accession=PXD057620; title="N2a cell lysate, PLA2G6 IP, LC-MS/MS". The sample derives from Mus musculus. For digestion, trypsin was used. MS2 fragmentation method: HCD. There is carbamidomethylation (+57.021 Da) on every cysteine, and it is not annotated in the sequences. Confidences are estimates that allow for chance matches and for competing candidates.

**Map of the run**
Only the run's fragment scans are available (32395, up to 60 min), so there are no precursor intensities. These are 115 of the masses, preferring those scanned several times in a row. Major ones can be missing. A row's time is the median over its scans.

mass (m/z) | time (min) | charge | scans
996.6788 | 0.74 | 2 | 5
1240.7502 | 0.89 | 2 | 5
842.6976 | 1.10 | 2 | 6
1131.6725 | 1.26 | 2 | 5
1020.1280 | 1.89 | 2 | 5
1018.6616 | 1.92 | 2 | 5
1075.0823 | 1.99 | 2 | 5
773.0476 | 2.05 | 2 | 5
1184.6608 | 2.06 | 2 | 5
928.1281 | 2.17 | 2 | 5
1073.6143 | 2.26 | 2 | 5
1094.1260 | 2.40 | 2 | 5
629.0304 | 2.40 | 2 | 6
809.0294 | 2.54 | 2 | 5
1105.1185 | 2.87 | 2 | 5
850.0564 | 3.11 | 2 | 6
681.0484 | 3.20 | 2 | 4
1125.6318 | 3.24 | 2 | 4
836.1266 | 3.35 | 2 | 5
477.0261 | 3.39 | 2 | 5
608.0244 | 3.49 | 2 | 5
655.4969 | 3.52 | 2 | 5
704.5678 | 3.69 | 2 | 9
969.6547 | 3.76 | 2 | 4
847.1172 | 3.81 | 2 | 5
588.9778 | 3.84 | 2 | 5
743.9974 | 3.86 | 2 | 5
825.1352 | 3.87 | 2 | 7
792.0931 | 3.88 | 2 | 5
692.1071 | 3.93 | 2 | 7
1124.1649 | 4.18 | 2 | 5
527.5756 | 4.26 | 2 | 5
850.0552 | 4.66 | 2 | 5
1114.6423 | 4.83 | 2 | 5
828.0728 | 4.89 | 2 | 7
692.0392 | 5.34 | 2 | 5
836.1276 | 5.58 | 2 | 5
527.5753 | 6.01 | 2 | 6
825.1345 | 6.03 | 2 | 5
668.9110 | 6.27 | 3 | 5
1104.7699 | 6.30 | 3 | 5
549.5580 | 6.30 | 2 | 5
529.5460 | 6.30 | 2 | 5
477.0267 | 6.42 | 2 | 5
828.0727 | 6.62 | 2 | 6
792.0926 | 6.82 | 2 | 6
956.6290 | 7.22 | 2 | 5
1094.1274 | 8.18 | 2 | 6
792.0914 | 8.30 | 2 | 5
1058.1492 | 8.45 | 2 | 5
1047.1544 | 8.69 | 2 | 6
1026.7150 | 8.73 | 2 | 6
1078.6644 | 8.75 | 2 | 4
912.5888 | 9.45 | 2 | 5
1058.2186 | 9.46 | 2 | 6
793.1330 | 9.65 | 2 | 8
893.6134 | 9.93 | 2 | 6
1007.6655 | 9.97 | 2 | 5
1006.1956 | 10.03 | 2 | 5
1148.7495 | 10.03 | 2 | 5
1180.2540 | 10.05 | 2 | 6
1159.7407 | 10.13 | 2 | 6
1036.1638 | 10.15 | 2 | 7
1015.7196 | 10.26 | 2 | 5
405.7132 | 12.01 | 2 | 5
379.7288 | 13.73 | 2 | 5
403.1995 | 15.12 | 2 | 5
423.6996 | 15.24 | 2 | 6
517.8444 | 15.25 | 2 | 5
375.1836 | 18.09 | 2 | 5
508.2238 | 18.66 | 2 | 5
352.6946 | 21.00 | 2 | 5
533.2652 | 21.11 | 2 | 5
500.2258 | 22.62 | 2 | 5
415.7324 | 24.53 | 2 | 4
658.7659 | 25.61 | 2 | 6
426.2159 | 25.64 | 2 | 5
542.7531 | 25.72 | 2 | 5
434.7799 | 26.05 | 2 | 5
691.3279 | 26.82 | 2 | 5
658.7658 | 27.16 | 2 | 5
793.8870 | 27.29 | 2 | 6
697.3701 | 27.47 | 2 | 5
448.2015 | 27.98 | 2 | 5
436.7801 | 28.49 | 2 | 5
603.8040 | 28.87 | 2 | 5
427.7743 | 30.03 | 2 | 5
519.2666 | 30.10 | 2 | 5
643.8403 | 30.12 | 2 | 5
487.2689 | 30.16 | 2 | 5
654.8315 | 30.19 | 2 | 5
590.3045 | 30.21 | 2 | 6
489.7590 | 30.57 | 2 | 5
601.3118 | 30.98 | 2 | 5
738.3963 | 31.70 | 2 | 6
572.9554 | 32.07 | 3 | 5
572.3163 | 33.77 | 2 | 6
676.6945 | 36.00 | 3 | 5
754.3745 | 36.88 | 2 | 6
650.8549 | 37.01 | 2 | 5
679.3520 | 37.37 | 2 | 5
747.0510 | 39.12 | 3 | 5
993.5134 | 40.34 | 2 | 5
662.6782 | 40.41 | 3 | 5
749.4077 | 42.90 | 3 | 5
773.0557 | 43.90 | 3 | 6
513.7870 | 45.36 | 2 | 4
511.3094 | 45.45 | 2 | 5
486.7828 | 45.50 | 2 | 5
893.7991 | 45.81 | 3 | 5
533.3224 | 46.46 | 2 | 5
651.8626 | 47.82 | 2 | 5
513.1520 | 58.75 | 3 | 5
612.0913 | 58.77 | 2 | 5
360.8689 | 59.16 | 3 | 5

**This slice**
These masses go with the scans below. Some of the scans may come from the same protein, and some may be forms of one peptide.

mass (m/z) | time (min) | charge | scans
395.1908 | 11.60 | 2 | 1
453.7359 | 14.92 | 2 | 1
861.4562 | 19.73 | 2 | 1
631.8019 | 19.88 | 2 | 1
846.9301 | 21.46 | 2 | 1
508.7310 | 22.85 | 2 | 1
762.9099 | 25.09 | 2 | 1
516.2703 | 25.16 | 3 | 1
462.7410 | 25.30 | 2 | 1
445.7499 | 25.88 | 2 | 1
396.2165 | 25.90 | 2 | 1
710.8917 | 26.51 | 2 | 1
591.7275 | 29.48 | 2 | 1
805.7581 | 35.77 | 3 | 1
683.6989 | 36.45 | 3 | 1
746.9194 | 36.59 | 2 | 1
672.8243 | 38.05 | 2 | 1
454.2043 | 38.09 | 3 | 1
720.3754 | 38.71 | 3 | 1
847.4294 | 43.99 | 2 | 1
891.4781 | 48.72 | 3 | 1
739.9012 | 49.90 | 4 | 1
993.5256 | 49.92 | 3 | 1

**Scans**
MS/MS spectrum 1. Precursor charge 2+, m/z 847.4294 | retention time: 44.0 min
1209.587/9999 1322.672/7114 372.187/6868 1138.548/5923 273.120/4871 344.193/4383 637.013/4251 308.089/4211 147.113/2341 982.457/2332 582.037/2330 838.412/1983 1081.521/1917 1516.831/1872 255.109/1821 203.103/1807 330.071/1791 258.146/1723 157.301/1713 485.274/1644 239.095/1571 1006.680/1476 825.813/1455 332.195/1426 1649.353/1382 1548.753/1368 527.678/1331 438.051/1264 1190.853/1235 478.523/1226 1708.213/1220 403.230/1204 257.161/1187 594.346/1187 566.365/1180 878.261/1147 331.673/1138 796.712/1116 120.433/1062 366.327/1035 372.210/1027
Hits:
- GTNVIAGVWLEEAGQK with a sodium ion in place of a proton (+21.982 Da) (unlocalised), 0.90
What each peak is:
1209.587/9999 [y11+] 1322.672/7114 [y12+] 372.187/6868 [b4+] 1138.548/5923 [y10+] 273.120/4871 [b3+] 344.193/4383 [a4+] 637.013/4251 [unknown] 308.089/4211 [unknown] 147.113/2341 [y1+] 982.457/2332 [y8+] 582.037/2330 [unknown] 838.412/1983 [unknown] 1081.521/1917 [y9+] 1516.831/1872 [unknown] 255.109/1821 [b3-H2O+] 203.103/1807 [unknown] 330.071/1791 [unknown] 258.146/1723 [y2-NH3+] 157.301/1713 [unknown] 485.274/1644 [b5+] 239.095/1571 [unknown] 1006.680/1476 [unknown] 825.813/1455 [unknown] 332.195/1426 [y3+] 1649.353/1382 [unknown] 1548.753/1368 [unknown] 527.678/1331 [unknown] 438.051/1264 [unknown] 1190.853/1235 [unknown] 478.523/1226 [unknown] 1708.213/1220 [unknown] 403.230/1204 [y4+] 257.161/1187 [y2-H2O+] 594.346/1187 [unknown] 566.365/1180 [unknown] 878.261/1147 [unknown] 331.673/1138 [unknown] 796.712/1116 [unknown] 120.433/1062 [unknown] 366.327/1035 [unknown] 372.210/1027 [unknown]

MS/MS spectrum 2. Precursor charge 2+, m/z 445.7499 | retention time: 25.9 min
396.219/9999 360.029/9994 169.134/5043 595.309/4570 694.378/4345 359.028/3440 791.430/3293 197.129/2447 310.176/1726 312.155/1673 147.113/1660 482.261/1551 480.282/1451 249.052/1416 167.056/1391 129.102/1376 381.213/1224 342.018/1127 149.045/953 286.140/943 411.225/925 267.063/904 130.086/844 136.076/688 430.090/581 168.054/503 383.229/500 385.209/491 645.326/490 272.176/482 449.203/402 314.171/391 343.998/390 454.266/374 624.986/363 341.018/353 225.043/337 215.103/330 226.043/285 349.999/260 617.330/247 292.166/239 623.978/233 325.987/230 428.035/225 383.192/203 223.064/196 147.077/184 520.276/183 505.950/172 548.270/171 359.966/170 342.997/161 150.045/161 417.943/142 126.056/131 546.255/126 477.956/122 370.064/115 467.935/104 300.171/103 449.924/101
Hits:
- VPVDVAYK, 0.90
What each peak is:
396.219/9999 [y7++] 360.029/9994 [unknown] 169.134/5043 [a2+] 595.309/4570 [y5+] 694.378/4345 [y6+] 359.028/3440 [unknown] 791.430/3293 [y7+] 197.129/2447 [b2+] 310.176/1726 [y2+] 312.155/1673 [int(PVD)] 147.113/1660 [y1+] 482.261/1551 [int(PVDVA)] 480.282/1451 [y4+] 249.052/1416 [unknown] 167.056/1391 [unknown] 129.102/1376 [y1-H2O+] 381.213/1224 [y3+] 342.018/1127 [unknown] 149.045/953 [unknown] 286.140/943 [int(DVA)] 411.225/925 [b4+] 267.063/904 [unknown] 130.086/844 [y1-NH3+] 136.076/688 [Imm-Y] 430.090/581 [unknown] 168.054/503 [unknown] 383.229/500 [a4+] 385.209/491 [int(VDVA)] 645.326/490 [int(PVDVAY)] 272.176/482 [unknown] 449.203/402 [int(DVAY)] 314.171/391 [int(VDV)] 343.998/390 [unknown] 454.266/374 [unknown] 624.986/363 [unknown] 341.018/353 [unknown] 225.043/337 [unknown] 215.103/330 [int(VD)] 226.043/285 [unknown] 349.999/260 [unknown] 617.330/247 [unknown] 292.166/239 [y2-H2O+] 623.978/233 [unknown] 325.987/230 [unknown] 428.035/225 [unknown] 383.192/203 [unknown] 223.064/196 [unknown] 147.077/184 [unknown] 520.276/183 [unknown] 505.950/172 [unknown] 548.270/171 [unknown] 359.966/170 [unknown] 342.997/161 [unknown] 150.045/161 [unknown] 417.943/142 [unknown] 126.056/131 [unknown] 546.255/126 [unknown] 477.956/122 [unknown] 370.064/115 [unknown] 467.935/104 [unknown] 300.171/103 [unknown] 449.924/101 [unknown]

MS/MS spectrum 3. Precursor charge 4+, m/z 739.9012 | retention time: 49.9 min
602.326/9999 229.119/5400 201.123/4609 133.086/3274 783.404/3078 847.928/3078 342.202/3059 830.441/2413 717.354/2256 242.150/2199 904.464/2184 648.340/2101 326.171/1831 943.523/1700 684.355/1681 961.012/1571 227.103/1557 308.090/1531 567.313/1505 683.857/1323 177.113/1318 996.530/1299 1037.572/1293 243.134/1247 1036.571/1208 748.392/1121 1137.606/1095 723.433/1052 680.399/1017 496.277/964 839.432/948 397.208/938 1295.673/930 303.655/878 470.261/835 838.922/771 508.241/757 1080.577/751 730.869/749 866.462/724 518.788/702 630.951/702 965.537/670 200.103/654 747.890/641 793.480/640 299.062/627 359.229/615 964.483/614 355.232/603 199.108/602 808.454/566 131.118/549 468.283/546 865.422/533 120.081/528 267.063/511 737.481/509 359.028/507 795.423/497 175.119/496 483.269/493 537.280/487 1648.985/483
Hits:
- DLLQPEVAVALLEAQAGTGHIIDPATSAR, 0.99
What each peak is:
602.326/9999 [y6+] 229.119/5400 [b2+] 201.123/4609 [a2+] 133.086/3274 [unknown] 783.404/3078 [y16++] 847.928/3078 [y17++] 342.202/3059 [b3+] 830.441/2413 [y8+] 717.354/2256 [y7+] 242.150/2199 [int(LQ)] 904.464/2184 [y18++] 648.340/2101 [y13++] 326.171/1831 [int(PEV)] 943.523/1700 [y9+] 684.355/1681 [y14++ isotope] 961.012/1571 [y19++] 227.103/1557 [int(PE)] 308.090/1531 [unknown] 567.313/1505 [b5+] 683.857/1323 [y14++] 177.113/1318 [unknown] 996.530/1299 [y20++] 1037.572/1293 [b10+ isotope] 243.134/1247 [int(LE)] 1036.571/1208 [b10+] 748.392/1121 [y15++ isotope] 1137.606/1095 [y11+] 723.433/1052 [unknown] 680.399/1017 [unknown] 496.277/964 [int(PEVAV)] 839.432/948 [unknown] 397.208/938 [int(PEVA)] 1295.673/930 [y13+] 303.655/878 [unknown] 470.261/835 [b4+] 838.922/771 [y17-H2O++] 508.241/757 [unknown] 1080.577/751 [y10+] 730.869/749 [unknown] 866.462/724 [b8+] 518.788/702 [unknown] 630.951/702 [unknown] 965.537/670 [b9+] 200.103/654 [int(AQ)] 747.890/641 [y15++] 793.480/640 [unknown] 299.062/627 [unknown] 359.229/615 [unknown] 964.483/614 [unknown] 355.232/603 [int(LLQ)] 199.108/602 [int(PE-CO)] 808.454/566 [unknown] 131.118/549 [unknown] 468.283/546 [unknown] 865.422/533 [unknown] 120.081/528 [unknown] 267.063/511 [unknown] 737.481/509 [unknown] 359.028/507 [unknown] 795.423/497 [b7+] 175.119/496 [y1+] 483.269/493 [unknown] 537.280/487 [unknown] 1648.985/483 [unknown]

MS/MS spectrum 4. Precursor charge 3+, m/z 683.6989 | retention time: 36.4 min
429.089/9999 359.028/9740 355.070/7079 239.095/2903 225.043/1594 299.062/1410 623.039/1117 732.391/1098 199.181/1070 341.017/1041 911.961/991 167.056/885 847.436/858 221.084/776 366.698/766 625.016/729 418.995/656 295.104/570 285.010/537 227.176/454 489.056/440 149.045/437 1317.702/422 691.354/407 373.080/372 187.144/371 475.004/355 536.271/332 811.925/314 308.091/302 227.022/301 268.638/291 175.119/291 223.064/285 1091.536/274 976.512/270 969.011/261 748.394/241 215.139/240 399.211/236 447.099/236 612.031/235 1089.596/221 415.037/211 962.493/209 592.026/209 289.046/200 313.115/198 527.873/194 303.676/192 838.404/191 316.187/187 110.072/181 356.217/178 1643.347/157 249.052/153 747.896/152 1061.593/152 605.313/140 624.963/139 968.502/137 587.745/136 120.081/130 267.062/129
Hits: unassigned

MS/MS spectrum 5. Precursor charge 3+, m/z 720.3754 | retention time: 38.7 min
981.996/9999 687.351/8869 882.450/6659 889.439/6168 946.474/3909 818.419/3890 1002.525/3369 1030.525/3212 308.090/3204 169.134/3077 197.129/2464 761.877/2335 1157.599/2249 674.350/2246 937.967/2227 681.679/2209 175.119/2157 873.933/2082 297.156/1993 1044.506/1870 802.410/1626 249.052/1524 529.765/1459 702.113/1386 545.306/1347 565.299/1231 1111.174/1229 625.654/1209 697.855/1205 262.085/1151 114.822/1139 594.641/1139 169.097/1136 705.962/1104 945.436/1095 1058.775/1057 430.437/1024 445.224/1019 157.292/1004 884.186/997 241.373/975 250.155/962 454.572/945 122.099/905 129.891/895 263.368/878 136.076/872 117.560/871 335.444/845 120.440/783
Hits:
- VPAQQLQEAGILSQEELQR plus a sodium ion in place of a proton (+21.982 Da), site not determined, 0.90
What each peak is:
981.996/9999 [y17++] 687.351/8869 [y18+++] 882.450/6659 [y15++] 889.439/6168 [y7+] 946.474/3909 [y16++] 818.419/3890 [y14++] 1002.525/3369 [y8+] 1030.525/3212 [y18++] 308.090/3204 [unknown] 169.134/3077 [a2+] 197.129/2464 [b2+] 761.877/2335 [y13++] 1157.599/2249 [b11+] 674.350/2246 [y5+] 937.967/2227 [y16-NH3++] 681.679/2209 [unknown] 175.119/2157 [y1+] 873.933/2082 [y15-NH3++] 297.156/1993 [int(PAQ)] 1044.506/1870 [b10+] 802.410/1626 [y6+] 249.052/1524 [unknown] 529.765/1459 [unknown] 702.113/1386 [unknown] 545.306/1347 [y4+] 565.299/1231 [unknown] 1111.174/1229 [unknown] 625.654/1209 [unknown] 697.855/1205 [y12++] 262.085/1151 [unknown] 114.822/1139 [unknown] 594.641/1139 [unknown] 169.097/1136 [int(PA)] 705.962/1104 [unknown] 945.436/1095 [unknown] 1058.775/1057 [unknown] 430.437/1024 [unknown] 445.224/1019 [y7++] 157.292/1004 [unknown] 884.186/997 [unknown] 241.373/975 [unknown] 250.155/962 [b3-H2O+] 454.572/945 [unknown] 122.099/905 [unknown] 129.891/895 [unknown] 263.368/878 [unknown] 136.076/872 [unknown] 117.560/871 [unknown] 335.444/845 [unknown] 120.440/783 [unknown]

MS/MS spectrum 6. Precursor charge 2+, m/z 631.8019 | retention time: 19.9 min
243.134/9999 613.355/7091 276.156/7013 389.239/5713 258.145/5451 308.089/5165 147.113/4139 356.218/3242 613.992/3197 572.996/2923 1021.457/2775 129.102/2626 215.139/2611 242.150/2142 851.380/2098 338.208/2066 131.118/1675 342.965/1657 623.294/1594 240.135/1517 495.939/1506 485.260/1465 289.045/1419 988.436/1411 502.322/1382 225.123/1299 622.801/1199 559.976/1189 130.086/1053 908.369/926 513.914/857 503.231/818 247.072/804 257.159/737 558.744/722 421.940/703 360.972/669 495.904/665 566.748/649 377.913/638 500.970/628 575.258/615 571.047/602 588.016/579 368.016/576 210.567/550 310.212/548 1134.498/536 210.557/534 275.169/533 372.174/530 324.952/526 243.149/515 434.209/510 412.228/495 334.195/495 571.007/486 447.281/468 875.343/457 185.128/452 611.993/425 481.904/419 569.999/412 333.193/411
Hits:
- LQLEETDHQK plus a sodium ion in place of a proton (+21.982 Da), site not determined, 0.90
What each peak is:
243.134/9999 [unknown] 613.355/7091 [unknown] 276.156/7013 [unknown] 389.239/5713 [unknown] 258.145/5451 [y2-NH3+] 308.089/5165 [unknown] 147.113/4139 [y1+] 356.218/3242 [unknown] 613.992/3197 [unknown] 572.996/2923 [unknown] 1021.457/2775 [y8+] 129.102/2626 [y1-H2O+] 215.139/2611 [unknown] 242.150/2142 [b2+] 851.380/2098 [b7+] 338.208/2066 [b3-NH3+] 131.118/1675 [unknown] 342.965/1657 [unknown] 623.294/1594 [p-NH3++] 240.135/1517 [unknown] 495.939/1506 [unknown] 485.260/1465 [unknown] 289.045/1419 [unknown] 988.436/1411 [b8+] 502.322/1382 [unknown] 225.123/1299 [b2-NH3+] 622.801/1199 [p-H2O++] 559.976/1189 [unknown] 130.086/1053 [y1-NH3+] 908.369/926 [y7+] 513.914/857 [unknown] 503.231/818 [unknown] 247.072/804 [unknown] 257.159/737 [y2-H2O+] 558.744/722 [b9++] 421.940/703 [unknown] 360.972/669 [unknown] 495.904/665 [unknown] 566.748/649 [y9-NH3++] 377.913/638 [unknown] 500.970/628 [unknown] 575.258/615 [y9++] 571.047/602 [unknown] 588.016/579 [unknown] 368.016/576 [unknown] 210.567/550 [unknown] 310.212/548 [unknown] 1134.498/536 [unknown] 210.557/534 [unknown] 275.169/533 [y2+] 372.174/530 [unknown] 324.952/526 [unknown] 243.149/515 [unknown] 434.209/510 [unknown] 412.228/495 [y3+] 334.195/495 [unknown] 571.007/486 [unknown] 447.281/468 [unknown] 875.343/457 [unknown] 185.128/452 [unknown] 611.993/425 [unknown] 481.904/419 [unknown] 569.999/412 [unknown] 333.193/411 [unknown]

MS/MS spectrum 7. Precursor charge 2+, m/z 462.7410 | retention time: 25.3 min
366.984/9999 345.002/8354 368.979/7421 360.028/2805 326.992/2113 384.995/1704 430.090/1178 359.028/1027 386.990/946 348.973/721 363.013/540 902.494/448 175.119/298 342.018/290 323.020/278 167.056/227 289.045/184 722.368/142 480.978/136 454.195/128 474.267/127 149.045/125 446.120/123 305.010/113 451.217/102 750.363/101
Hits: no confident match

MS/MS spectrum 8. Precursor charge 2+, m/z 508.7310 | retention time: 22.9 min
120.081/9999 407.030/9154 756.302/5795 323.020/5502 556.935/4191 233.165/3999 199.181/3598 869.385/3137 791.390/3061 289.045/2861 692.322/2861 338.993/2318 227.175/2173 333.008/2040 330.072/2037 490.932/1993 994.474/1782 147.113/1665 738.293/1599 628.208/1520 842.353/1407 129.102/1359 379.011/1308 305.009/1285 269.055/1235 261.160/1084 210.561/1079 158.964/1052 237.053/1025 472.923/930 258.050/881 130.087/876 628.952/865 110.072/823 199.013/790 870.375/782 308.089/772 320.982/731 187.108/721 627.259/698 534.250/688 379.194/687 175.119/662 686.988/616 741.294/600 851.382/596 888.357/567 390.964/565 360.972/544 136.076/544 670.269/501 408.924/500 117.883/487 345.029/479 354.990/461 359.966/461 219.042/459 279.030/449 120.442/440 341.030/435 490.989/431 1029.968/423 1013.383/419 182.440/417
Hits:
- FLEEEAEK with a sodium ion in place of a proton (+21.982 Da) (unlocalised), 0.90
What each peak is:
120.081/9999 [Imm-F] 407.030/9154 [unknown] 756.302/5795 [y6+] 323.020/5502 [unknown] 556.935/4191 [unknown] 233.165/3999 [a2+] 199.181/3598 [unknown] 869.385/3137 [y7+] 791.390/3061 [unknown] 289.045/2861 [unknown] 692.322/2861 [unknown] 338.993/2318 [unknown] 227.175/2173 [unknown] 333.008/2040 [unknown] 330.072/2037 [unknown] 490.932/1993 [unknown] 994.474/1782 [unknown] 147.113/1665 [y1+] 738.293/1599 [y6-H2O+] 628.208/1520 [unknown] 842.353/1407 [unknown] 129.102/1359 [y1-H2O+] 379.011/1308 [unknown] 305.009/1285 [unknown] 269.055/1235 [unknown] 261.160/1084 [b2+] 210.561/1079 [unknown] 158.964/1052 [unknown] 237.053/1025 [unknown] 472.923/930 [unknown] 258.050/881 [unknown] 130.087/876 [y1-NH3+] 628.952/865 [unknown] 110.072/823 [unknown] 199.013/790 [unknown] 870.375/782 [unknown] 308.089/772 [unknown] 320.982/731 [unknown] 187.108/721 [unknown] 627.259/698 [y5+] 534.250/688 [unknown] 379.194/687 [unknown] 175.119/662 [unknown] 686.988/616 [unknown] 741.294/600 [unknown] 851.382/596 [y7-H2O+] 888.357/567 [unknown] 390.964/565 [unknown] 360.972/544 [unknown] 136.076/544 [unknown] 670.269/501 [b5+] 408.924/500 [unknown] 117.883/487 [unknown] 345.029/479 [unknown] 354.990/461 [unknown] 359.966/461 [unknown] 219.042/459 [unknown] 279.030/449 [unknown] 120.442/440 [unknown] 341.030/435 [unknown] 490.989/431 [unknown] 1029.968/423 [unknown] 1013.383/419 [unknown] 182.440/417 [unknown]

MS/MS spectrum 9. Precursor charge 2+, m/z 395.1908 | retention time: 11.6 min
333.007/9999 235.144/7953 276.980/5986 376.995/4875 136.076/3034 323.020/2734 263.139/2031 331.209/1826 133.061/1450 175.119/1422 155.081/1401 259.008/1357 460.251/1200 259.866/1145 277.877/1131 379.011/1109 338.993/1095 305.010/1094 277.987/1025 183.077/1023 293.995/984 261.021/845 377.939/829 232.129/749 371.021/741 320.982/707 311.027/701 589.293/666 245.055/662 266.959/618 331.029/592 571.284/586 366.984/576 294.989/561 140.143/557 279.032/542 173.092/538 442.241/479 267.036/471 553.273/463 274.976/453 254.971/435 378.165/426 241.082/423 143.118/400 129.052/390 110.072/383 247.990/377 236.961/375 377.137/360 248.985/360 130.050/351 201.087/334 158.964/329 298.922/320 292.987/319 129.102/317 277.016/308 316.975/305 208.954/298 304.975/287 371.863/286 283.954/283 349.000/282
Hits:
- EAEEGVR, 0.90
What each peak is:
333.007/9999 [unknown] 235.144/7953 [unknown] 276.980/5986 [unknown] 376.995/4875 [unknown] 136.076/3034 [unknown] 323.020/2734 [unknown] 263.139/2031 [unknown] 331.209/1826 [y3+] 133.061/1450 [unknown] 175.119/1422 [y1+] 155.081/1401 [unknown] 259.008/1357 [unknown] 460.251/1200 [y4+] 259.866/1145 [unknown] 277.877/1131 [unknown] 379.011/1109 [unknown] 338.993/1095 [unknown] 305.010/1094 [unknown] 277.987/1025 [unknown] 183.077/1023 [b2-H2O+] 293.995/984 [unknown] 261.021/845 [unknown] 377.939/829 [unknown] 232.129/749 [unknown] 371.021/741 [unknown] 320.982/707 [unknown] 311.027/701 [unknown] 589.293/666 [y5+] 245.055/662 [unknown] 266.959/618 [unknown] 331.029/592 [unknown] 571.284/586 [y5-H2O+] 366.984/576 [unknown] 294.989/561 [unknown] 140.143/557 [unknown] 279.032/542 [unknown] 173.092/538 [a2+] 442.241/479 [y4-H2O+] 267.036/471 [unknown] 553.273/463 [unknown] 274.976/453 [unknown] 254.971/435 [unknown] 378.165/426 [unknown] 241.082/423 [unknown] 143.118/400 [unknown] 129.052/390 [unknown] 110.072/383 [unknown] 247.990/377 [unknown] 236.961/375 [unknown] 377.137/360 [unknown] 248.985/360 [unknown] 130.050/351 [unknown] 201.087/334 [b2+] 158.964/329 [unknown] 298.922/320 [unknown] 292.987/319 [unknown] 129.102/317 [unknown] 277.016/308 [unknown] 316.975/305 [unknown] 208.954/298 [unknown] 304.975/287 [unknown] 371.863/286 [unknown] 283.954/283 [unknown] 349.000/282 [unknown]

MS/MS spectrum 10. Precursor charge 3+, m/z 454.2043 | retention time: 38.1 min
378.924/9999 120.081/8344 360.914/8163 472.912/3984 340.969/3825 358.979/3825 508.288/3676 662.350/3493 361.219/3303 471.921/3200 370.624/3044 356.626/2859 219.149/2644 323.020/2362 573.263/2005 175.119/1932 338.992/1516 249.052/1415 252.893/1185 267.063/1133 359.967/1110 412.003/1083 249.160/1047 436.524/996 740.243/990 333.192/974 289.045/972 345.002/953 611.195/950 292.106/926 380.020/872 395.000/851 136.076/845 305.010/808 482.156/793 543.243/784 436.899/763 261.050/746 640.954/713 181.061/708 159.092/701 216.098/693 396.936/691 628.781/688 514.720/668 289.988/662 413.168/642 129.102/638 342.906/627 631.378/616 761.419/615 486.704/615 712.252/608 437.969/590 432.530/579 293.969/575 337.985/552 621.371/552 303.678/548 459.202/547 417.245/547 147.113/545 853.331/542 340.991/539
Hits:
- SQVEEELFSVR + a calcium ion in place of two protons (+37.947 Da) (site open), 0.90
What each peak is:
378.924/9999 [unknown] 120.081/8344 [Imm-F] 360.914/8163 [unknown] 472.912/3984 [unknown] 340.969/3825 [unknown] 358.979/3825 [unknown] 508.288/3676 [y4+] 662.350/3493 [unknown] 361.219/3303 [y3+] 471.921/3200 [unknown] 370.624/3044 [unknown] 356.626/2859 [unknown] 219.149/2644 [unknown] 323.020/2362 [unknown] 573.263/2005 [unknown] 175.119/1932 [y1+] 338.992/1516 [unknown] 249.052/1415 [unknown] 252.893/1185 [unknown] 267.063/1133 [unknown] 359.967/1110 [unknown] 412.003/1083 [unknown] 249.160/1047 [unknown] 436.524/996 [unknown] 740.243/990 [b6+] 333.192/974 [unknown] 289.045/972 [unknown] 345.002/953 [unknown] 611.195/950 [unknown] 292.106/926 [unknown] 380.020/872 [unknown] 395.000/851 [unknown] 136.076/845 [unknown] 305.010/808 [unknown] 482.156/793 [unknown] 543.243/784 [unknown] 436.899/763 [unknown] 261.050/746 [unknown] 640.954/713 [unknown] 181.061/708 [unknown] 159.092/701 [unknown] 216.098/693 [b2+] 396.936/691 [unknown] 628.781/688 [y10-NH3++] 514.720/668 [y8-H2O++] 289.988/662 [unknown] 413.168/642 [unknown] 129.102/638 [unknown] 342.906/627 [unknown] 631.378/616 [unknown] 761.419/615 [unknown] 486.704/615 [unknown] 712.252/608 [unknown] 437.969/590 [unknown] 432.530/579 [unknown] 293.969/575 [unknown] 337.985/552 [unknown] 621.371/552 [y5+] 303.678/548 [unknown] 459.202/547 [y7++] 417.245/547 [unknown] 147.113/545 [unknown] 853.331/542 [b7+] 340.991/539 [unknown]

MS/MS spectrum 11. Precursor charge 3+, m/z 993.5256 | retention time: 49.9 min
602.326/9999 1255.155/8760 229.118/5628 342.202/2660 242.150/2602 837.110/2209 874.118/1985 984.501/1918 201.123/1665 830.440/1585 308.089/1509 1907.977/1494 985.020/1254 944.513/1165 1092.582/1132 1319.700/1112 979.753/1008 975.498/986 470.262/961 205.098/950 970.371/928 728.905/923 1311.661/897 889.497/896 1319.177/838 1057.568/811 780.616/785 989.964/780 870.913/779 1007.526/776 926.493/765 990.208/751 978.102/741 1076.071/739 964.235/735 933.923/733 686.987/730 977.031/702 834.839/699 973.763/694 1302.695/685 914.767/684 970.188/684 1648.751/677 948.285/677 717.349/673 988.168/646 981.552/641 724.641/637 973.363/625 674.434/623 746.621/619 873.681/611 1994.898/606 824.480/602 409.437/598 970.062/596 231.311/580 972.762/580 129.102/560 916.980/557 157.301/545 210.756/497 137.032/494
Hits:
- DLLQPEVAVALLEAQAGTGHIIDPATSAR and a sodium ion in place of a proton (+21.982 Da), position not fixed by the fragments, 0.40
- something else, 0.60
What each peak is:
602.326/9999 [y6+] 1255.155/8760 [y25++] 229.118/5628 [b2+] 342.202/2660 [b3+] 242.150/2602 [int(LQ)] 837.110/2209 [unknown] 874.118/1985 [unknown] 984.501/1918 [unknown] 201.123/1665 [a2+] 830.440/1585 [y8+] 308.089/1509 [unknown] 1907.977/1494 [unknown] 985.020/1254 [unknown] 944.513/1165 [unknown] 1092.582/1132 [y22++] 1319.700/1112 [unknown] 979.753/1008 [unknown] 975.498/986 [unknown] 470.262/961 [b4+] 205.098/950 [unknown] 970.371/928 [unknown] 728.905/923 [unknown] 1311.661/897 [unknown] 889.497/896 [unknown] 1319.177/838 [y26++] 1057.568/811 [unknown] 780.616/785 [unknown] 989.964/780 [unknown] 870.913/779 [unknown] 1007.526/776 [y20++] 926.493/765 [y9-NH3+] 990.208/751 [unknown] 978.102/741 [unknown] 1076.071/739 [unknown] 964.235/735 [unknown] 933.923/733 [unknown] 686.987/730 [unknown] 977.031/702 [unknown] 834.839/699 [unknown] 973.763/694 [unknown] 1302.695/685 [unknown] 914.767/684 [unknown] 970.188/684 [unknown] 1648.751/677 [unknown] 948.285/677 [unknown] 717.349/673 [y7+] 988.168/646 [unknown] 981.552/641 [unknown] 724.641/637 [unknown] 973.363/625 [unknown] 674.434/623 [unknown] 746.621/619 [unknown] 873.681/611 [unknown] 1994.898/606 [unknown] 824.480/602 [unknown] 409.437/598 [unknown] 970.062/596 [unknown] 231.311/580 [unknown] 972.762/580 [unknown] 129.102/560 [unknown] 916.980/557 [unknown] 157.301/545 [unknown] 210.756/497 [unknown] 137.032/494 [unknown]

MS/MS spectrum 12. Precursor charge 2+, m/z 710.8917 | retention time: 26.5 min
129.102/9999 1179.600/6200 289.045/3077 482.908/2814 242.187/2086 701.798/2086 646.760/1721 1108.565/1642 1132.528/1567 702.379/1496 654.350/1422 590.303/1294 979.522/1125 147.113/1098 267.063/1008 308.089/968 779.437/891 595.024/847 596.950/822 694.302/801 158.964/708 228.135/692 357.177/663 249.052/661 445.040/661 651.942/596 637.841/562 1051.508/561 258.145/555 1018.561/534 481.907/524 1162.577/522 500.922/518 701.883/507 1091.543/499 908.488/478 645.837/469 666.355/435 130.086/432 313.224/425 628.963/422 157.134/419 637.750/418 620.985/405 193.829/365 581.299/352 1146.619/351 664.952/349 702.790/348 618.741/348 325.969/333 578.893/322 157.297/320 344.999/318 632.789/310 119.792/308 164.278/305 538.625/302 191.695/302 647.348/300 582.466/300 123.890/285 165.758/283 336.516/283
Hits: unknown

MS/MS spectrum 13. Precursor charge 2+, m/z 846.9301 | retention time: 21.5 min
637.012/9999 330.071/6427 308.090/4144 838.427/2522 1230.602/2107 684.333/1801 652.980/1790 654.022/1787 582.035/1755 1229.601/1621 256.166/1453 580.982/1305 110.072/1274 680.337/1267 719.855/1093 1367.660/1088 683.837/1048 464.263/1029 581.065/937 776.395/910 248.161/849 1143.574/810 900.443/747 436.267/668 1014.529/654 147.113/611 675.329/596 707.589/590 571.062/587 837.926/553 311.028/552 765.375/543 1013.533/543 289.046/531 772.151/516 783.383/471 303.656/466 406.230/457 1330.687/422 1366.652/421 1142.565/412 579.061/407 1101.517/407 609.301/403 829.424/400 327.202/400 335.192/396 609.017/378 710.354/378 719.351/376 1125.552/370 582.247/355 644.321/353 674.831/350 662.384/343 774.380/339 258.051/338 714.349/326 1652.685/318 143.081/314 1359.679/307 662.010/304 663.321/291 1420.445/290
Hits: unidentified

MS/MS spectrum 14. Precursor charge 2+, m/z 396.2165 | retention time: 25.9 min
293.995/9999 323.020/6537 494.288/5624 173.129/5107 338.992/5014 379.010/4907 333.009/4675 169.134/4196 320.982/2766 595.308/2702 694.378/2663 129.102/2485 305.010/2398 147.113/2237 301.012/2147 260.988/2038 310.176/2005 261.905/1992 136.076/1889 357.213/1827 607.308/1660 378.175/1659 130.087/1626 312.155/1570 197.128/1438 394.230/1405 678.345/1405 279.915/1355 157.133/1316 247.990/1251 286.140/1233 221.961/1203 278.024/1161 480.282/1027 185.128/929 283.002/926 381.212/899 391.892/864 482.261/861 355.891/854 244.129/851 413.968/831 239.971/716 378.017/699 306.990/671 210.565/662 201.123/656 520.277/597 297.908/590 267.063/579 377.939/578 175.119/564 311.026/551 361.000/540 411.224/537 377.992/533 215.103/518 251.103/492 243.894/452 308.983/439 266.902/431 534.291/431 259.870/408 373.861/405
Compared with scan 2, the neutral mass is about 99.07 Da lighter. Shared peaks include scan 2's y1+, y2+, y3+, y4+, y5+ and y6+. Moved by the same mass: that scan's b4+ to 312.155 (b3+ here).
Hits:
- PVDVAYK, 0.99
What each peak is:
293.995/9999 [unknown] 323.020/6537 [unknown] 494.288/5624 [unknown] 173.129/5107 [unknown] 338.992/5014 [unknown] 379.010/4907 [unknown] 333.009/4675 [unknown] 169.134/4196 [a2+] 320.982/2766 [unknown] 595.308/2702 [y5+] 694.378/2663 [y6+] 129.102/2485 [y1-H2O+] 305.010/2398 [unknown] 147.113/2237 [y1+] 301.012/2147 [unknown] 260.988/2038 [unknown] 310.176/2005 [y2+] 261.905/1992 [unknown] 136.076/1889 [Imm-Y] 357.213/1827 [unknown] 607.308/1660 [unknown] 378.175/1659 [unknown] 130.087/1626 [y1-NH3+] 312.155/1570 [b3+] 197.128/1438 [b2+] 394.230/1405 [unknown] 678.345/1405 [unknown] 279.915/1355 [unknown] 157.133/1316 [unknown] 247.990/1251 [unknown] 286.140/1233 [int(DVA)] 221.961/1203 [unknown] 278.024/1161 [unknown] 480.282/1027 [y4+] 185.128/929 [unknown] 283.002/926 [unknown] 381.212/899 [y3+] 391.892/864 [unknown] 482.261/861 [b5+] 355.891/854 [unknown] 244.129/851 [unknown] 413.968/831 [unknown] 239.971/716 [unknown] 378.017/699 [unknown] 306.990/671 [unknown] 210.565/662 [unknown] 201.123/656 [unknown] 520.277/597 [unknown] 297.908/590 [unknown] 267.063/579 [unknown] 377.939/578 [unknown] 175.119/564 [unknown] 311.026/551 [unknown] 361.000/540 [unknown] 411.224/537 [b4+] 377.992/533 [unknown] 215.103/518 [unknown] 251.103/492 [unknown] 243.894/452 [unknown] 308.983/439 [unknown] 266.902/431 [unknown] 534.291/431 [unknown] 259.870/408 [unknown] 373.861/405 [unknown]

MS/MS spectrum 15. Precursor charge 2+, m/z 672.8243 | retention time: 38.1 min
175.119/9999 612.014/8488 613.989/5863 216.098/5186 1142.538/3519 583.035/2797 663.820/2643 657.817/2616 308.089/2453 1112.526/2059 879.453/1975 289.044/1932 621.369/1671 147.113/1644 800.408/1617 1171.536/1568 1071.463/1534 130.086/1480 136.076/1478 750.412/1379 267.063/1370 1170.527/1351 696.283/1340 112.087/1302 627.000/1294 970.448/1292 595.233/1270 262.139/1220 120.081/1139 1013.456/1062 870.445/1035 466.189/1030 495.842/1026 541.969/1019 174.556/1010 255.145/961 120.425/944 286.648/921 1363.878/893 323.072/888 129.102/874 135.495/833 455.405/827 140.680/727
Compared with scan 10, this peptide measures about 15.96 Da lighter. Recurring here: scan 10's b2+, y1+ and y5+.
Hits:
- SQVEEELFSVR and a sodium ion in place of a proton (+21.982 Da), position not fixed by the fragments, 0.90
What each peak is:
175.119/9999 [y1+] 612.014/8488 [unknown] 613.989/5863 [unknown] 216.098/5186 [b2+] 1142.538/3519 [a10+] 583.035/2797 [unknown] 663.820/2643 [p-H2O++] 657.817/2616 [unknown] 308.089/2453 [unknown] 1112.526/2059 [y9-NH3+] 879.453/1975 [y7+] 289.044/1932 [unknown] 621.369/1671 [y5+] 147.113/1644 [unknown] 800.408/1617 [unknown] 1171.536/1568 [b10+ isotope] 1071.463/1534 [b9+] 130.086/1480 [unknown] 136.076/1478 [unknown] 750.412/1379 [y6+] 267.063/1370 [unknown] 1170.527/1351 [b10+] 696.283/1340 [unknown] 112.087/1302 [Imm-R-NH3] 627.000/1294 [unknown] 970.448/1292 [unknown] 595.233/1270 [b5+] 262.139/1220 [unknown] 120.081/1139 [Imm-F] 1013.456/1062 [y8-NH3+] 870.445/1035 [unknown] 466.189/1030 [b4+] 495.842/1026 [unknown] 541.969/1019 [unknown] 174.556/1010 [unknown] 255.145/961 [unknown] 120.425/944 [unknown] 286.648/921 [unknown] 1363.878/893 [unknown] 323.072/888 [unknown] 129.102/874 [unknown] 135.495/833 [unknown] 455.405/827 [unknown] 140.680/727 [unknown]

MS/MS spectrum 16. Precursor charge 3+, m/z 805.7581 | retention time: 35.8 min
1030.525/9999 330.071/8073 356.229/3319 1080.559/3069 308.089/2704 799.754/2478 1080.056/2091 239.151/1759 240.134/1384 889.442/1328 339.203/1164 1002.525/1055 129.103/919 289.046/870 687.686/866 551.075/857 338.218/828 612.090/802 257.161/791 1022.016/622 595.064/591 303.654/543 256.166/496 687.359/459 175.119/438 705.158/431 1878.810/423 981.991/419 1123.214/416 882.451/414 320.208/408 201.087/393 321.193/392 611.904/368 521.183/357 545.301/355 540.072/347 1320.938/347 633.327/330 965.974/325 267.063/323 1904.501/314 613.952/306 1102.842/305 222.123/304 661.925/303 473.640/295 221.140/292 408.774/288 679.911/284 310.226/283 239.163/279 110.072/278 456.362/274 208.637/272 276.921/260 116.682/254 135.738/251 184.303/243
Hits:
- QKVPAQQLQEAGILSQEELQR with a sodium ion in place of a proton (+21.982 Da); the site is not settled, 0.40
- something else, 0.60
What each peak is:
1030.525/9999 [y18++] 330.071/8073 [unknown] 356.229/3319 [b3+] 1080.559/3069 [y19++ isotope] 308.089/2704 [unknown] 799.754/2478 [p-H2O+++] 1080.056/2091 [y19++] 239.151/1759 [b2-H2O+] 240.134/1384 [b2-NH3+] 889.442/1328 [y7+] 339.203/1164 [b3-NH3+] 1002.525/1055 [y8+] 129.103/919 [unknown] 289.046/870 [unknown] 687.686/866 [unknown] 551.075/857 [unknown] 338.218/828 [b3-H2O+] 612.090/802 [unknown] 257.161/791 [b2+] 1022.016/622 [y18-NH3++] 595.064/591 [unknown] 303.654/543 [unknown] 256.166/496 [unknown] 687.359/459 [unknown] 175.119/438 [y1+] 705.158/431 [unknown] 1878.810/423 [unknown] 981.991/419 [y17++] 1123.214/416 [unknown] 882.451/414 [y15++] 320.208/408 [unknown] 201.087/393 [unknown] 321.193/392 [unknown] 611.904/368 [unknown] 521.183/357 [unknown] 545.301/355 [y4+] 540.072/347 [unknown] 1320.938/347 [unknown] 633.327/330 [unknown] 965.974/325 [unknown] 267.063/323 [unknown] 1904.501/314 [unknown] 613.952/306 [unknown] 1102.842/305 [unknown] 222.123/304 [unknown] 661.925/303 [unknown] 473.640/295 [unknown] 221.140/292 [unknown] 408.774/288 [unknown] 679.911/284 [unknown] 310.226/283 [unknown] 239.163/279 [unknown] 110.072/278 [unknown] 456.362/274 [unknown] 208.637/272 [y3++] 276.921/260 [unknown] 116.682/254 [unknown] 135.738/251 [unknown] 184.303/243 [unknown]

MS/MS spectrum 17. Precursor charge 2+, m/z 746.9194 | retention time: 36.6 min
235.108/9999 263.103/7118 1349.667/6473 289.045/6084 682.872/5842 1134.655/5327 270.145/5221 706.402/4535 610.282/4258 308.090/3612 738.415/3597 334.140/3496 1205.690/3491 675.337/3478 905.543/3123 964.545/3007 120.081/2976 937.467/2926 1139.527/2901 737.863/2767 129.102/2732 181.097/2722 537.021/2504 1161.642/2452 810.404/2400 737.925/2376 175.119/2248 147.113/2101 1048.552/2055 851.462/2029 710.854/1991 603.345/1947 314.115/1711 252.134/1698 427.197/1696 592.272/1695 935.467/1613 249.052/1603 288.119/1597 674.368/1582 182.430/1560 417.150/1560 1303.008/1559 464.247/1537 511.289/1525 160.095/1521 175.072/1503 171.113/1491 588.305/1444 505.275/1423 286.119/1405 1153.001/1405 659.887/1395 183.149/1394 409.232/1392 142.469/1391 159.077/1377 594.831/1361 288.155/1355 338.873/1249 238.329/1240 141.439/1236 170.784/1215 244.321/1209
Hits:
- SSIAGLLLKPTNEK with a sodium ion in place of a proton (+21.982 Da); the site is not settled, 0.90
What each peak is:
235.108/9999 [unknown] 263.103/7118 [unknown] 1349.667/6473 [unknown] 289.045/6084 [unknown] 682.872/5842 [unknown] 1134.655/5327 [y10+] 270.145/5221 [b3-H2O+] 706.402/4535 [unknown] 610.282/4258 [y5+] 308.090/3612 [unknown] 738.415/3597 [p-NH3++] 334.140/3496 [unknown] 1205.690/3491 [y11+] 675.337/3478 [unknown] 905.543/3123 [unknown] 964.545/3007 [y8+] 120.081/2976 [unknown] 937.467/2926 [unknown] 1139.527/2901 [unknown] 737.863/2767 [unknown] 129.102/2732 [y1-H2O+] 181.097/2722 [unknown] 537.021/2504 [unknown] 1161.642/2452 [unknown] 810.404/2400 [unknown] 737.925/2376 [p-H2O++] 175.119/2248 [unknown] 147.113/2101 [y1+] 1048.552/2055 [unknown] 851.462/2029 [y7+] 710.854/1991 [unknown] 603.345/1947 [y11++] 314.115/1711 [unknown] 252.134/1698 [unknown] 427.197/1696 [unknown] 592.272/1695 [y5-H2O+] 935.467/1613 [unknown] 249.052/1603 [unknown] 288.119/1597 [unknown] 674.368/1582 [unknown] 182.430/1560 [unknown] 417.150/1560 [unknown] 1303.008/1559 [unknown] 464.247/1537 [unknown] 511.289/1525 [b6-H2O+] 160.095/1521 [unknown] 175.072/1503 [b2+] 171.113/1491 [unknown] 588.305/1444 [unknown] 505.275/1423 [unknown] 286.119/1405 [unknown] 1153.001/1405 [unknown] 659.887/1395 [y12++] 183.149/1394 [unknown] 409.232/1392 [unknown] 142.469/1391 [unknown] 159.077/1377 [unknown] 594.831/1361 [y11-NH3++] 288.155/1355 [b3+] 338.873/1249 [unknown] 238.329/1240 [unknown] 141.439/1236 [unknown] 170.784/1215 [unknown] 244.321/1209 [unknown]

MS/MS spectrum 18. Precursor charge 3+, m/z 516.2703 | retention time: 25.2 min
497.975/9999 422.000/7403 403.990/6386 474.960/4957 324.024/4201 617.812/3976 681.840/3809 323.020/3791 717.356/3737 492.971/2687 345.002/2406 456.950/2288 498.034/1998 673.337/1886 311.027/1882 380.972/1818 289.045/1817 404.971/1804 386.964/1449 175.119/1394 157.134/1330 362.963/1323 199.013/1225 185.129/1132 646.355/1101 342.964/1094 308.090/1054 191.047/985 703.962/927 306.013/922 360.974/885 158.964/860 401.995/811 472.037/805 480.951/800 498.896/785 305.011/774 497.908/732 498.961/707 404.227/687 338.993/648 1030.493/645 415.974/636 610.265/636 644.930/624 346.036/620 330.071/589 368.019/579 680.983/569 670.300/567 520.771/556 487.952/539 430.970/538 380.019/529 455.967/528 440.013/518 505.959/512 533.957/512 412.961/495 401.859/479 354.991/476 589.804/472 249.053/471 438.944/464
Hits:
- LAQGHTTVAELTQR + a sodium ion in place of a proton (+21.982 Da) (site open), 0.90
What each peak is:
497.975/9999 [unknown] 422.000/7403 [unknown] 403.990/6386 [unknown] 474.960/4957 [unknown] 324.024/4201 [unknown] 617.812/3976 [y11++] 681.840/3809 [y12++] 323.020/3791 [unknown] 717.356/3737 [y13++] 492.971/2687 [unknown] 345.002/2406 [unknown] 456.950/2288 [unknown] 498.034/1998 [unknown] 673.337/1886 [unknown] 311.027/1882 [unknown] 380.972/1818 [unknown] 289.045/1817 [unknown] 404.971/1804 [unknown] 386.964/1449 [unknown] 175.119/1394 [y1+] 157.134/1330 [a2+] 362.963/1323 [unknown] 199.013/1225 [unknown] 185.129/1132 [b2+] 646.355/1101 [unknown] 342.964/1094 [unknown] 308.090/1054 [unknown] 191.047/985 [unknown] 703.962/927 [unknown] 306.013/922 [unknown] 360.974/885 [unknown] 158.964/860 [unknown] 401.995/811 [unknown] 472.037/805 [unknown] 480.951/800 [unknown] 498.896/785 [unknown] 305.011/774 [unknown] 497.908/732 [unknown] 498.961/707 [unknown] 404.227/687 [y3+] 338.993/648 [unknown] 1030.493/645 [b10+] 415.974/636 [unknown] 610.265/636 [unknown] 644.930/624 [unknown] 346.036/620 [unknown] 330.071/589 [unknown] 368.019/579 [unknown] 680.983/569 [unknown] 670.300/567 [unknown] 520.771/556 [y9++] 487.952/539 [unknown] 430.970/538 [unknown] 380.019/529 [unknown] 455.967/528 [unknown] 440.013/518 [unknown] 505.959/512 [unknown] 533.957/512 [unknown] 412.961/495 [unknown] 401.859/479 [unknown] 354.991/476 [unknown] 589.804/472 [unknown] 249.053/471 [unknown] 438.944/464 [unknown]

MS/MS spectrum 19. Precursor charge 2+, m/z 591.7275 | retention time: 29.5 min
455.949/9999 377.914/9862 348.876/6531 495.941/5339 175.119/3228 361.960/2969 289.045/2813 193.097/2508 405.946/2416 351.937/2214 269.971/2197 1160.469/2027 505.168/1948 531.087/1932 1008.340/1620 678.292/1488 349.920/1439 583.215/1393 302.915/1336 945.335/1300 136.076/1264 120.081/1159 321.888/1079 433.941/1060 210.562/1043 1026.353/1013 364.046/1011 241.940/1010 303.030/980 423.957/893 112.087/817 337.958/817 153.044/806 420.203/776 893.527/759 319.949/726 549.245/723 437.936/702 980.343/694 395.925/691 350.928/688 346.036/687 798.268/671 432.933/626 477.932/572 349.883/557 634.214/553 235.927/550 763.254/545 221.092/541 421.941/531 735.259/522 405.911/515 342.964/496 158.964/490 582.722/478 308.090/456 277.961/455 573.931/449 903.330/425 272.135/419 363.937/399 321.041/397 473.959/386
Hits:
- GYFDEEMNR plus a sodium ion in place of a proton (+21.982 Da), site not determined, 0.90
What each peak is:
455.949/9999 [unknown] 377.914/9862 [unknown] 348.876/6531 [unknown] 495.941/5339 [unknown] 175.119/3228 [y1+] 361.960/2969 [unknown] 289.045/2813 [unknown] 193.097/2508 [a2+] 405.946/2416 [unknown] 351.937/2214 [unknown] 269.971/2197 [unknown] 1160.469/2027 [unknown] 505.168/1948 [b4+] 531.087/1932 [unknown] 1008.340/1620 [b8+] 678.292/1488 [y5+] 349.920/1439 [unknown] 583.215/1393 [p-NH3++] 302.915/1336 [unknown] 945.335/1300 [y7-NH3+] 136.076/1264 [Imm-Y] 120.081/1159 [Imm-F] 321.888/1079 [unknown] 433.941/1060 [unknown] 210.562/1043 [unknown] 1026.353/1013 [unknown] 364.046/1011 [unknown] 241.940/1010 [unknown] 303.030/980 [unknown] 423.957/893 [unknown] 112.087/817 [Imm-R-NH3] 337.958/817 [unknown] 153.044/806 [unknown] 420.203/776 [y3+] 893.527/759 [unknown] 319.949/726 [unknown] 549.245/723 [y4+] 437.936/702 [unknown] 980.343/694 [a8+] 395.925/691 [unknown] 350.928/688 [unknown] 346.036/687 [unknown] 798.268/671 [y6-NH3+] 432.933/626 [unknown] 477.932/572 [unknown] 349.883/557 [unknown] 634.214/553 [b5+] 235.927/550 [unknown] 763.254/545 [b6+] 221.092/541 [b2+] 421.941/531 [unknown] 735.259/522 [a6+] 405.911/515 [unknown] 342.964/496 [unknown] 158.964/490 [unknown] 582.722/478 [p-H2O++] 308.090/456 [unknown] 277.961/455 [unknown] 573.931/449 [unknown] 903.330/425 [unknown] 272.135/419 [y2-NH3+] 363.937/399 [unknown] 321.041/397 [unknown] 473.959/386 [unknown]

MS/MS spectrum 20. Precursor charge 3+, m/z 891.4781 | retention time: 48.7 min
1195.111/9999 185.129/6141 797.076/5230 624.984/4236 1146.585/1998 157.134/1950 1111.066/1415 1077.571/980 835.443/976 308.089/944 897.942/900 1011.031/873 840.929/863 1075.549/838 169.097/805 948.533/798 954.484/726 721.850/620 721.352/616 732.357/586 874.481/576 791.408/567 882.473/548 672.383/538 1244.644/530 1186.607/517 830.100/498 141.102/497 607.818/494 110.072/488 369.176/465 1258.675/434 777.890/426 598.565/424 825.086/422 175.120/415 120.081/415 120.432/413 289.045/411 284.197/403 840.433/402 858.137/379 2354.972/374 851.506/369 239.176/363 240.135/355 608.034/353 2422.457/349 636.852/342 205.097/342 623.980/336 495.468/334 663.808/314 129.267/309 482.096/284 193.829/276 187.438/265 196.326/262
Hits:
- ALVPAAELLDSGVISHELYQQLQR with a sodium ion in place of a proton (+21.982 Da) (unlocalised), 0.90
What each peak is:
1195.111/9999 [y21++] 185.129/6141 [b2+] 797.076/5230 [y21+++] 624.984/4236 [unknown] 1146.585/1998 [y20++] 157.134/1950 [a2+] 1111.066/1415 [y19++] 1077.571/980 [y8+] 835.443/976 [y6+] 308.089/944 [unknown] 897.942/900 [y15++] 1011.031/873 [y17++] 840.929/863 [unknown] 1075.549/838 [y18++] 169.097/805 [int(PA)] 948.533/798 [y7+] 954.484/726 [y16++] 721.850/620 [unknown] 721.352/616 [unknown] 732.357/586 [unknown] 874.481/576 [unknown] 791.408/567 [unknown] 882.473/548 [unknown] 672.383/538 [y5+] 1244.644/530 [y22++] 1186.607/517 [y21-NH3++] 830.100/498 [y22+++] 141.102/497 [int(PA-CO)] 607.818/494 [y9++] 110.072/488 [Imm-H] 369.176/465 [int(PAAE)] 1258.675/434 [b13+] 777.890/426 [unknown] 598.565/424 [unknown] 825.086/422 [unknown] 175.120/415 [y1+] 120.081/415 [unknown] 120.432/413 [unknown] 289.045/411 [unknown] 284.197/403 [b3+] 840.433/402 [unknown] 858.137/379 [unknown] 2354.972/374 [unknown] 851.506/369 [unknown] 239.176/363 [unknown] 240.135/355 [int(PAA)] 608.034/353 [unknown] 2422.457/349 [unknown] 636.852/342 [unknown] 205.097/342 [unknown] 623.980/336 [unknown] 495.468/334 [unknown] 663.808/314 [unknown] 129.267/309 [unknown] 482.096/284 [unknown] 193.829/276 [unknown] 187.438/265 [unknown] 196.326/262 [unknown]

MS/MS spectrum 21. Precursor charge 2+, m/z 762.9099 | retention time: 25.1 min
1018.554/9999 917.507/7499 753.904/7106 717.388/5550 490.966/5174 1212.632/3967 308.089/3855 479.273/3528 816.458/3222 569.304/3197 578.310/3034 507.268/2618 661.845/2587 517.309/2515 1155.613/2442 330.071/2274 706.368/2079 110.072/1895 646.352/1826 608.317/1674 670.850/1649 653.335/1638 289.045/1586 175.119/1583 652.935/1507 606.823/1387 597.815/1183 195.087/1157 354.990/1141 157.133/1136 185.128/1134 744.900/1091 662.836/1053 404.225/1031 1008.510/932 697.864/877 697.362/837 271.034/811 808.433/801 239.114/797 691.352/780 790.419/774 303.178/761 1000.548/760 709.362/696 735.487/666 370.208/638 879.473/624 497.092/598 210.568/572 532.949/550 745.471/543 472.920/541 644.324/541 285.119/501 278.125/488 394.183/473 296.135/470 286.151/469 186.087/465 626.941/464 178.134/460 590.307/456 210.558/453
Relative to scan 18, the neutral mass is about 21.98 Da lighter. Shared peaks include scan 18's b2+, y1+ and y3+. Moved by the same mass, divided by the ion's charge: scan 18's b10+ to 1008.510, y11++ to 606.823, y12++ to 670.850, y13++ to 706.368.
Hits:
- LAQGHTTVAELTQR, 0.99
What each peak is:
1018.554/9999 [y9+] 917.507/7499 [y8+] 753.904/7106 [p-H2O++] 717.388/5550 [y6+] 490.966/5174 [unknown] 1212.632/3967 [y11+] 308.089/3855 [unknown] 479.273/3528 [a5+] 816.458/3222 [y7+] 569.304/3197 [y10-H2O++] 578.310/3034 [y10++] 507.268/2618 [b5+] 661.845/2587 [y12-H2O++] 517.309/2515 [y4+] 1155.613/2442 [y10+] 330.071/2274 [unknown] 706.368/2079 [y13++] 110.072/1895 [Imm-H] 646.352/1826 [y5+] 608.317/1674 [b6+] 670.850/1649 [y12++] 653.335/1638 [unknown] 289.045/1586 [unknown] 175.119/1583 [y1+] 652.935/1507 [unknown] 606.823/1387 [y11++] 597.815/1183 [y11-H2O++] 195.087/1157 [int(GH)] 354.990/1141 [unknown] 157.133/1136 [a2+] 185.128/1134 [b2+] 744.900/1091 [unknown] 662.836/1053 [unknown] 404.225/1031 [y3+] 1008.510/932 [b10+] 697.864/877 [y13-H2O++ isotope] 697.362/837 [y13-H2O++] 271.034/811 [unknown] 808.433/801 [b8+] 239.114/797 [int(HT)] 691.352/780 [b7-H2O+] 790.419/774 [b8-H2O+] 303.178/761 [y2+] 1000.548/760 [y9-H2O+] 709.362/696 [b7+] 735.487/666 [unknown] 370.208/638 [b4+] 879.473/624 [b9+] 497.092/598 [unknown] 210.568/572 [unknown] 532.949/550 [unknown] 745.471/543 [unknown] 472.920/541 [unknown] 644.324/541 [unknown] 285.119/501 [unknown] 278.125/488 [int(GHT-H2O)] 394.183/473 [int(AQGH)] 296.135/470 [int(GHT)] 286.151/469 [y2-NH3+] 186.087/465 [int(QG)] 626.941/464 [unknown] 178.134/460 [unknown] 590.307/456 [b6-H2O+] 210.558/453 [unknown]

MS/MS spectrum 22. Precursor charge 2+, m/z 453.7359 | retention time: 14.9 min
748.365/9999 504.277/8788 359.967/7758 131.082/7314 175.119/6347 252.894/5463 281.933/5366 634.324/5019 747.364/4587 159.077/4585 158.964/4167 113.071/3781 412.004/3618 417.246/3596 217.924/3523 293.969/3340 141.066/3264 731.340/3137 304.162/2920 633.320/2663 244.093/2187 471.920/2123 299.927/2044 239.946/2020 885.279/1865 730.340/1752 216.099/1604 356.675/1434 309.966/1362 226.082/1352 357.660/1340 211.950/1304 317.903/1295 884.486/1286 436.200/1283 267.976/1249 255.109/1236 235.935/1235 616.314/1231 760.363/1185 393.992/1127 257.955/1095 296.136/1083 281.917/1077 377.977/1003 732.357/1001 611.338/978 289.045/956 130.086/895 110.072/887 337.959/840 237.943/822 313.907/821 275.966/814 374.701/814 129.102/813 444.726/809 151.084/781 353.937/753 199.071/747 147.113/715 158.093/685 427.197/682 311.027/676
Hits: no peptide assigned

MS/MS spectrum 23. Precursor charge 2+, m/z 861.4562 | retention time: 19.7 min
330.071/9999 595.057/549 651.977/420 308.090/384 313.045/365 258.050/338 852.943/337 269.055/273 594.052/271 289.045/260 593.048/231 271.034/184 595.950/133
Hits:
- RKQEELQHLEQQR, 0.60
- something else, 0.40
What each peak is:
330.071/9999 [unknown] 595.057/549 [unknown] 651.977/420 [unknown] 308.090/384 [unknown] 313.045/365 [unknown] 258.050/338 [unknown] 852.943/337 [p-NH3++] 269.055/273 [unknown] 594.052/271 [unknown] 289.045/260 [unknown] 593.048/231 [unknown] 271.034/184 [unknown] 595.950/133 [unknown]

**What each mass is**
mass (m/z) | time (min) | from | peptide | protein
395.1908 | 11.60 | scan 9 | EAEEGVR | Plec
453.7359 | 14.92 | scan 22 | unassigned | -
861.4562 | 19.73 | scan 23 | RKQEELQHLEQQR (uncertain) | Plec, if the peptide is right
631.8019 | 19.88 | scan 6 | LQLEETDHQK plus a sodium ion in place of a proton (+21.982 Da), site not determined | Plec
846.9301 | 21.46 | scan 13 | unassigned | -
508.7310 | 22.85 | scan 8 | FLEEEAEK, carrying a sodium ion in place of a proton (+21.982 Da) at an undetermined site | Plec
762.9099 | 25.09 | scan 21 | LAQGHTTVAELTQR | Plec
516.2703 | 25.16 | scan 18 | LAQGHTTVAELTQR plus a sodium ion in place of a proton (+21.982 Da), site not determined | Plec
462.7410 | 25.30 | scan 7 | unassigned | -
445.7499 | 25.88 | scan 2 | VPVDVAYK | Plec
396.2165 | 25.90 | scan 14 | PVDVAYK | Plec
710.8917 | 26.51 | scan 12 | unassigned | -
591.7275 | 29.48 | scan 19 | GYFDEEMNR, carrying a sodium ion in place of a proton (+21.982 Da) at an undetermined site | Plec
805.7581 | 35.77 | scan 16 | QKVPAQQLQEAGILSQEELQR with a sodium ion in place of a proton (+21.982 Da); the site is not settled (only a guess) | Plec, if the peptide is right
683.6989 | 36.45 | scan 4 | unassigned | -
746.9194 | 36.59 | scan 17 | SSIAGLLLKPTNEK plus a sodium ion in place of a proton (+21.982 Da), site not determined | Plec
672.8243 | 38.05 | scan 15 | SQVEEELFSVR plus a sodium ion in place of a proton (+21.982 Da), site not determined | Plec
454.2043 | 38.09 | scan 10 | SQVEEELFSVR and a calcium ion in place of two protons (+37.947 Da), position not fixed by the fragments | Plec
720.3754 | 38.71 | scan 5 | VPAQQLQEAGILSQEELQR with a sodium ion in place of a proton (+21.982 Da) (unlocalised) | Plec
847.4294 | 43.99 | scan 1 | GTNVIAGVWLEEAGQK and a sodium ion in place of a proton (+21.982 Da), position not fixed by the fragments | Plec
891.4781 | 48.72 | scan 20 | ALVPAAELLDSGVISHELYQQLQR with a sodium ion in place of a proton (+21.982 Da) (unlocalised) | Plec
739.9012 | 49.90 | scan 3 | DLLQPEVAVALLEAQAGTGHIIDPATSAR | Plec
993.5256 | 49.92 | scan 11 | DLLQPEVAVALLEAQAGTGHIIDPATSAR and a sodium ion in place of a proton (+21.982 Da), position not fixed by the fragments (only a guess) | Plec, if the peptide is right

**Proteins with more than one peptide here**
- Scans 1, 2, 3, 5, 6, 8, 9, 10, 14, 15, 17, 18, 19, 20 and 21: 13 peptides of Plectin (Plec, Q9QXS1). These scans cover residues 2338-2347, 2369-2379, 2410-2417, 2706-2712, 2797-2829, 2840-2853, 2968-2975, 2977-2985, 3123-3146, 3166-3181 and 3191-3219 of its 4691 residues. Scans 11, 16 and 23 may belong here too.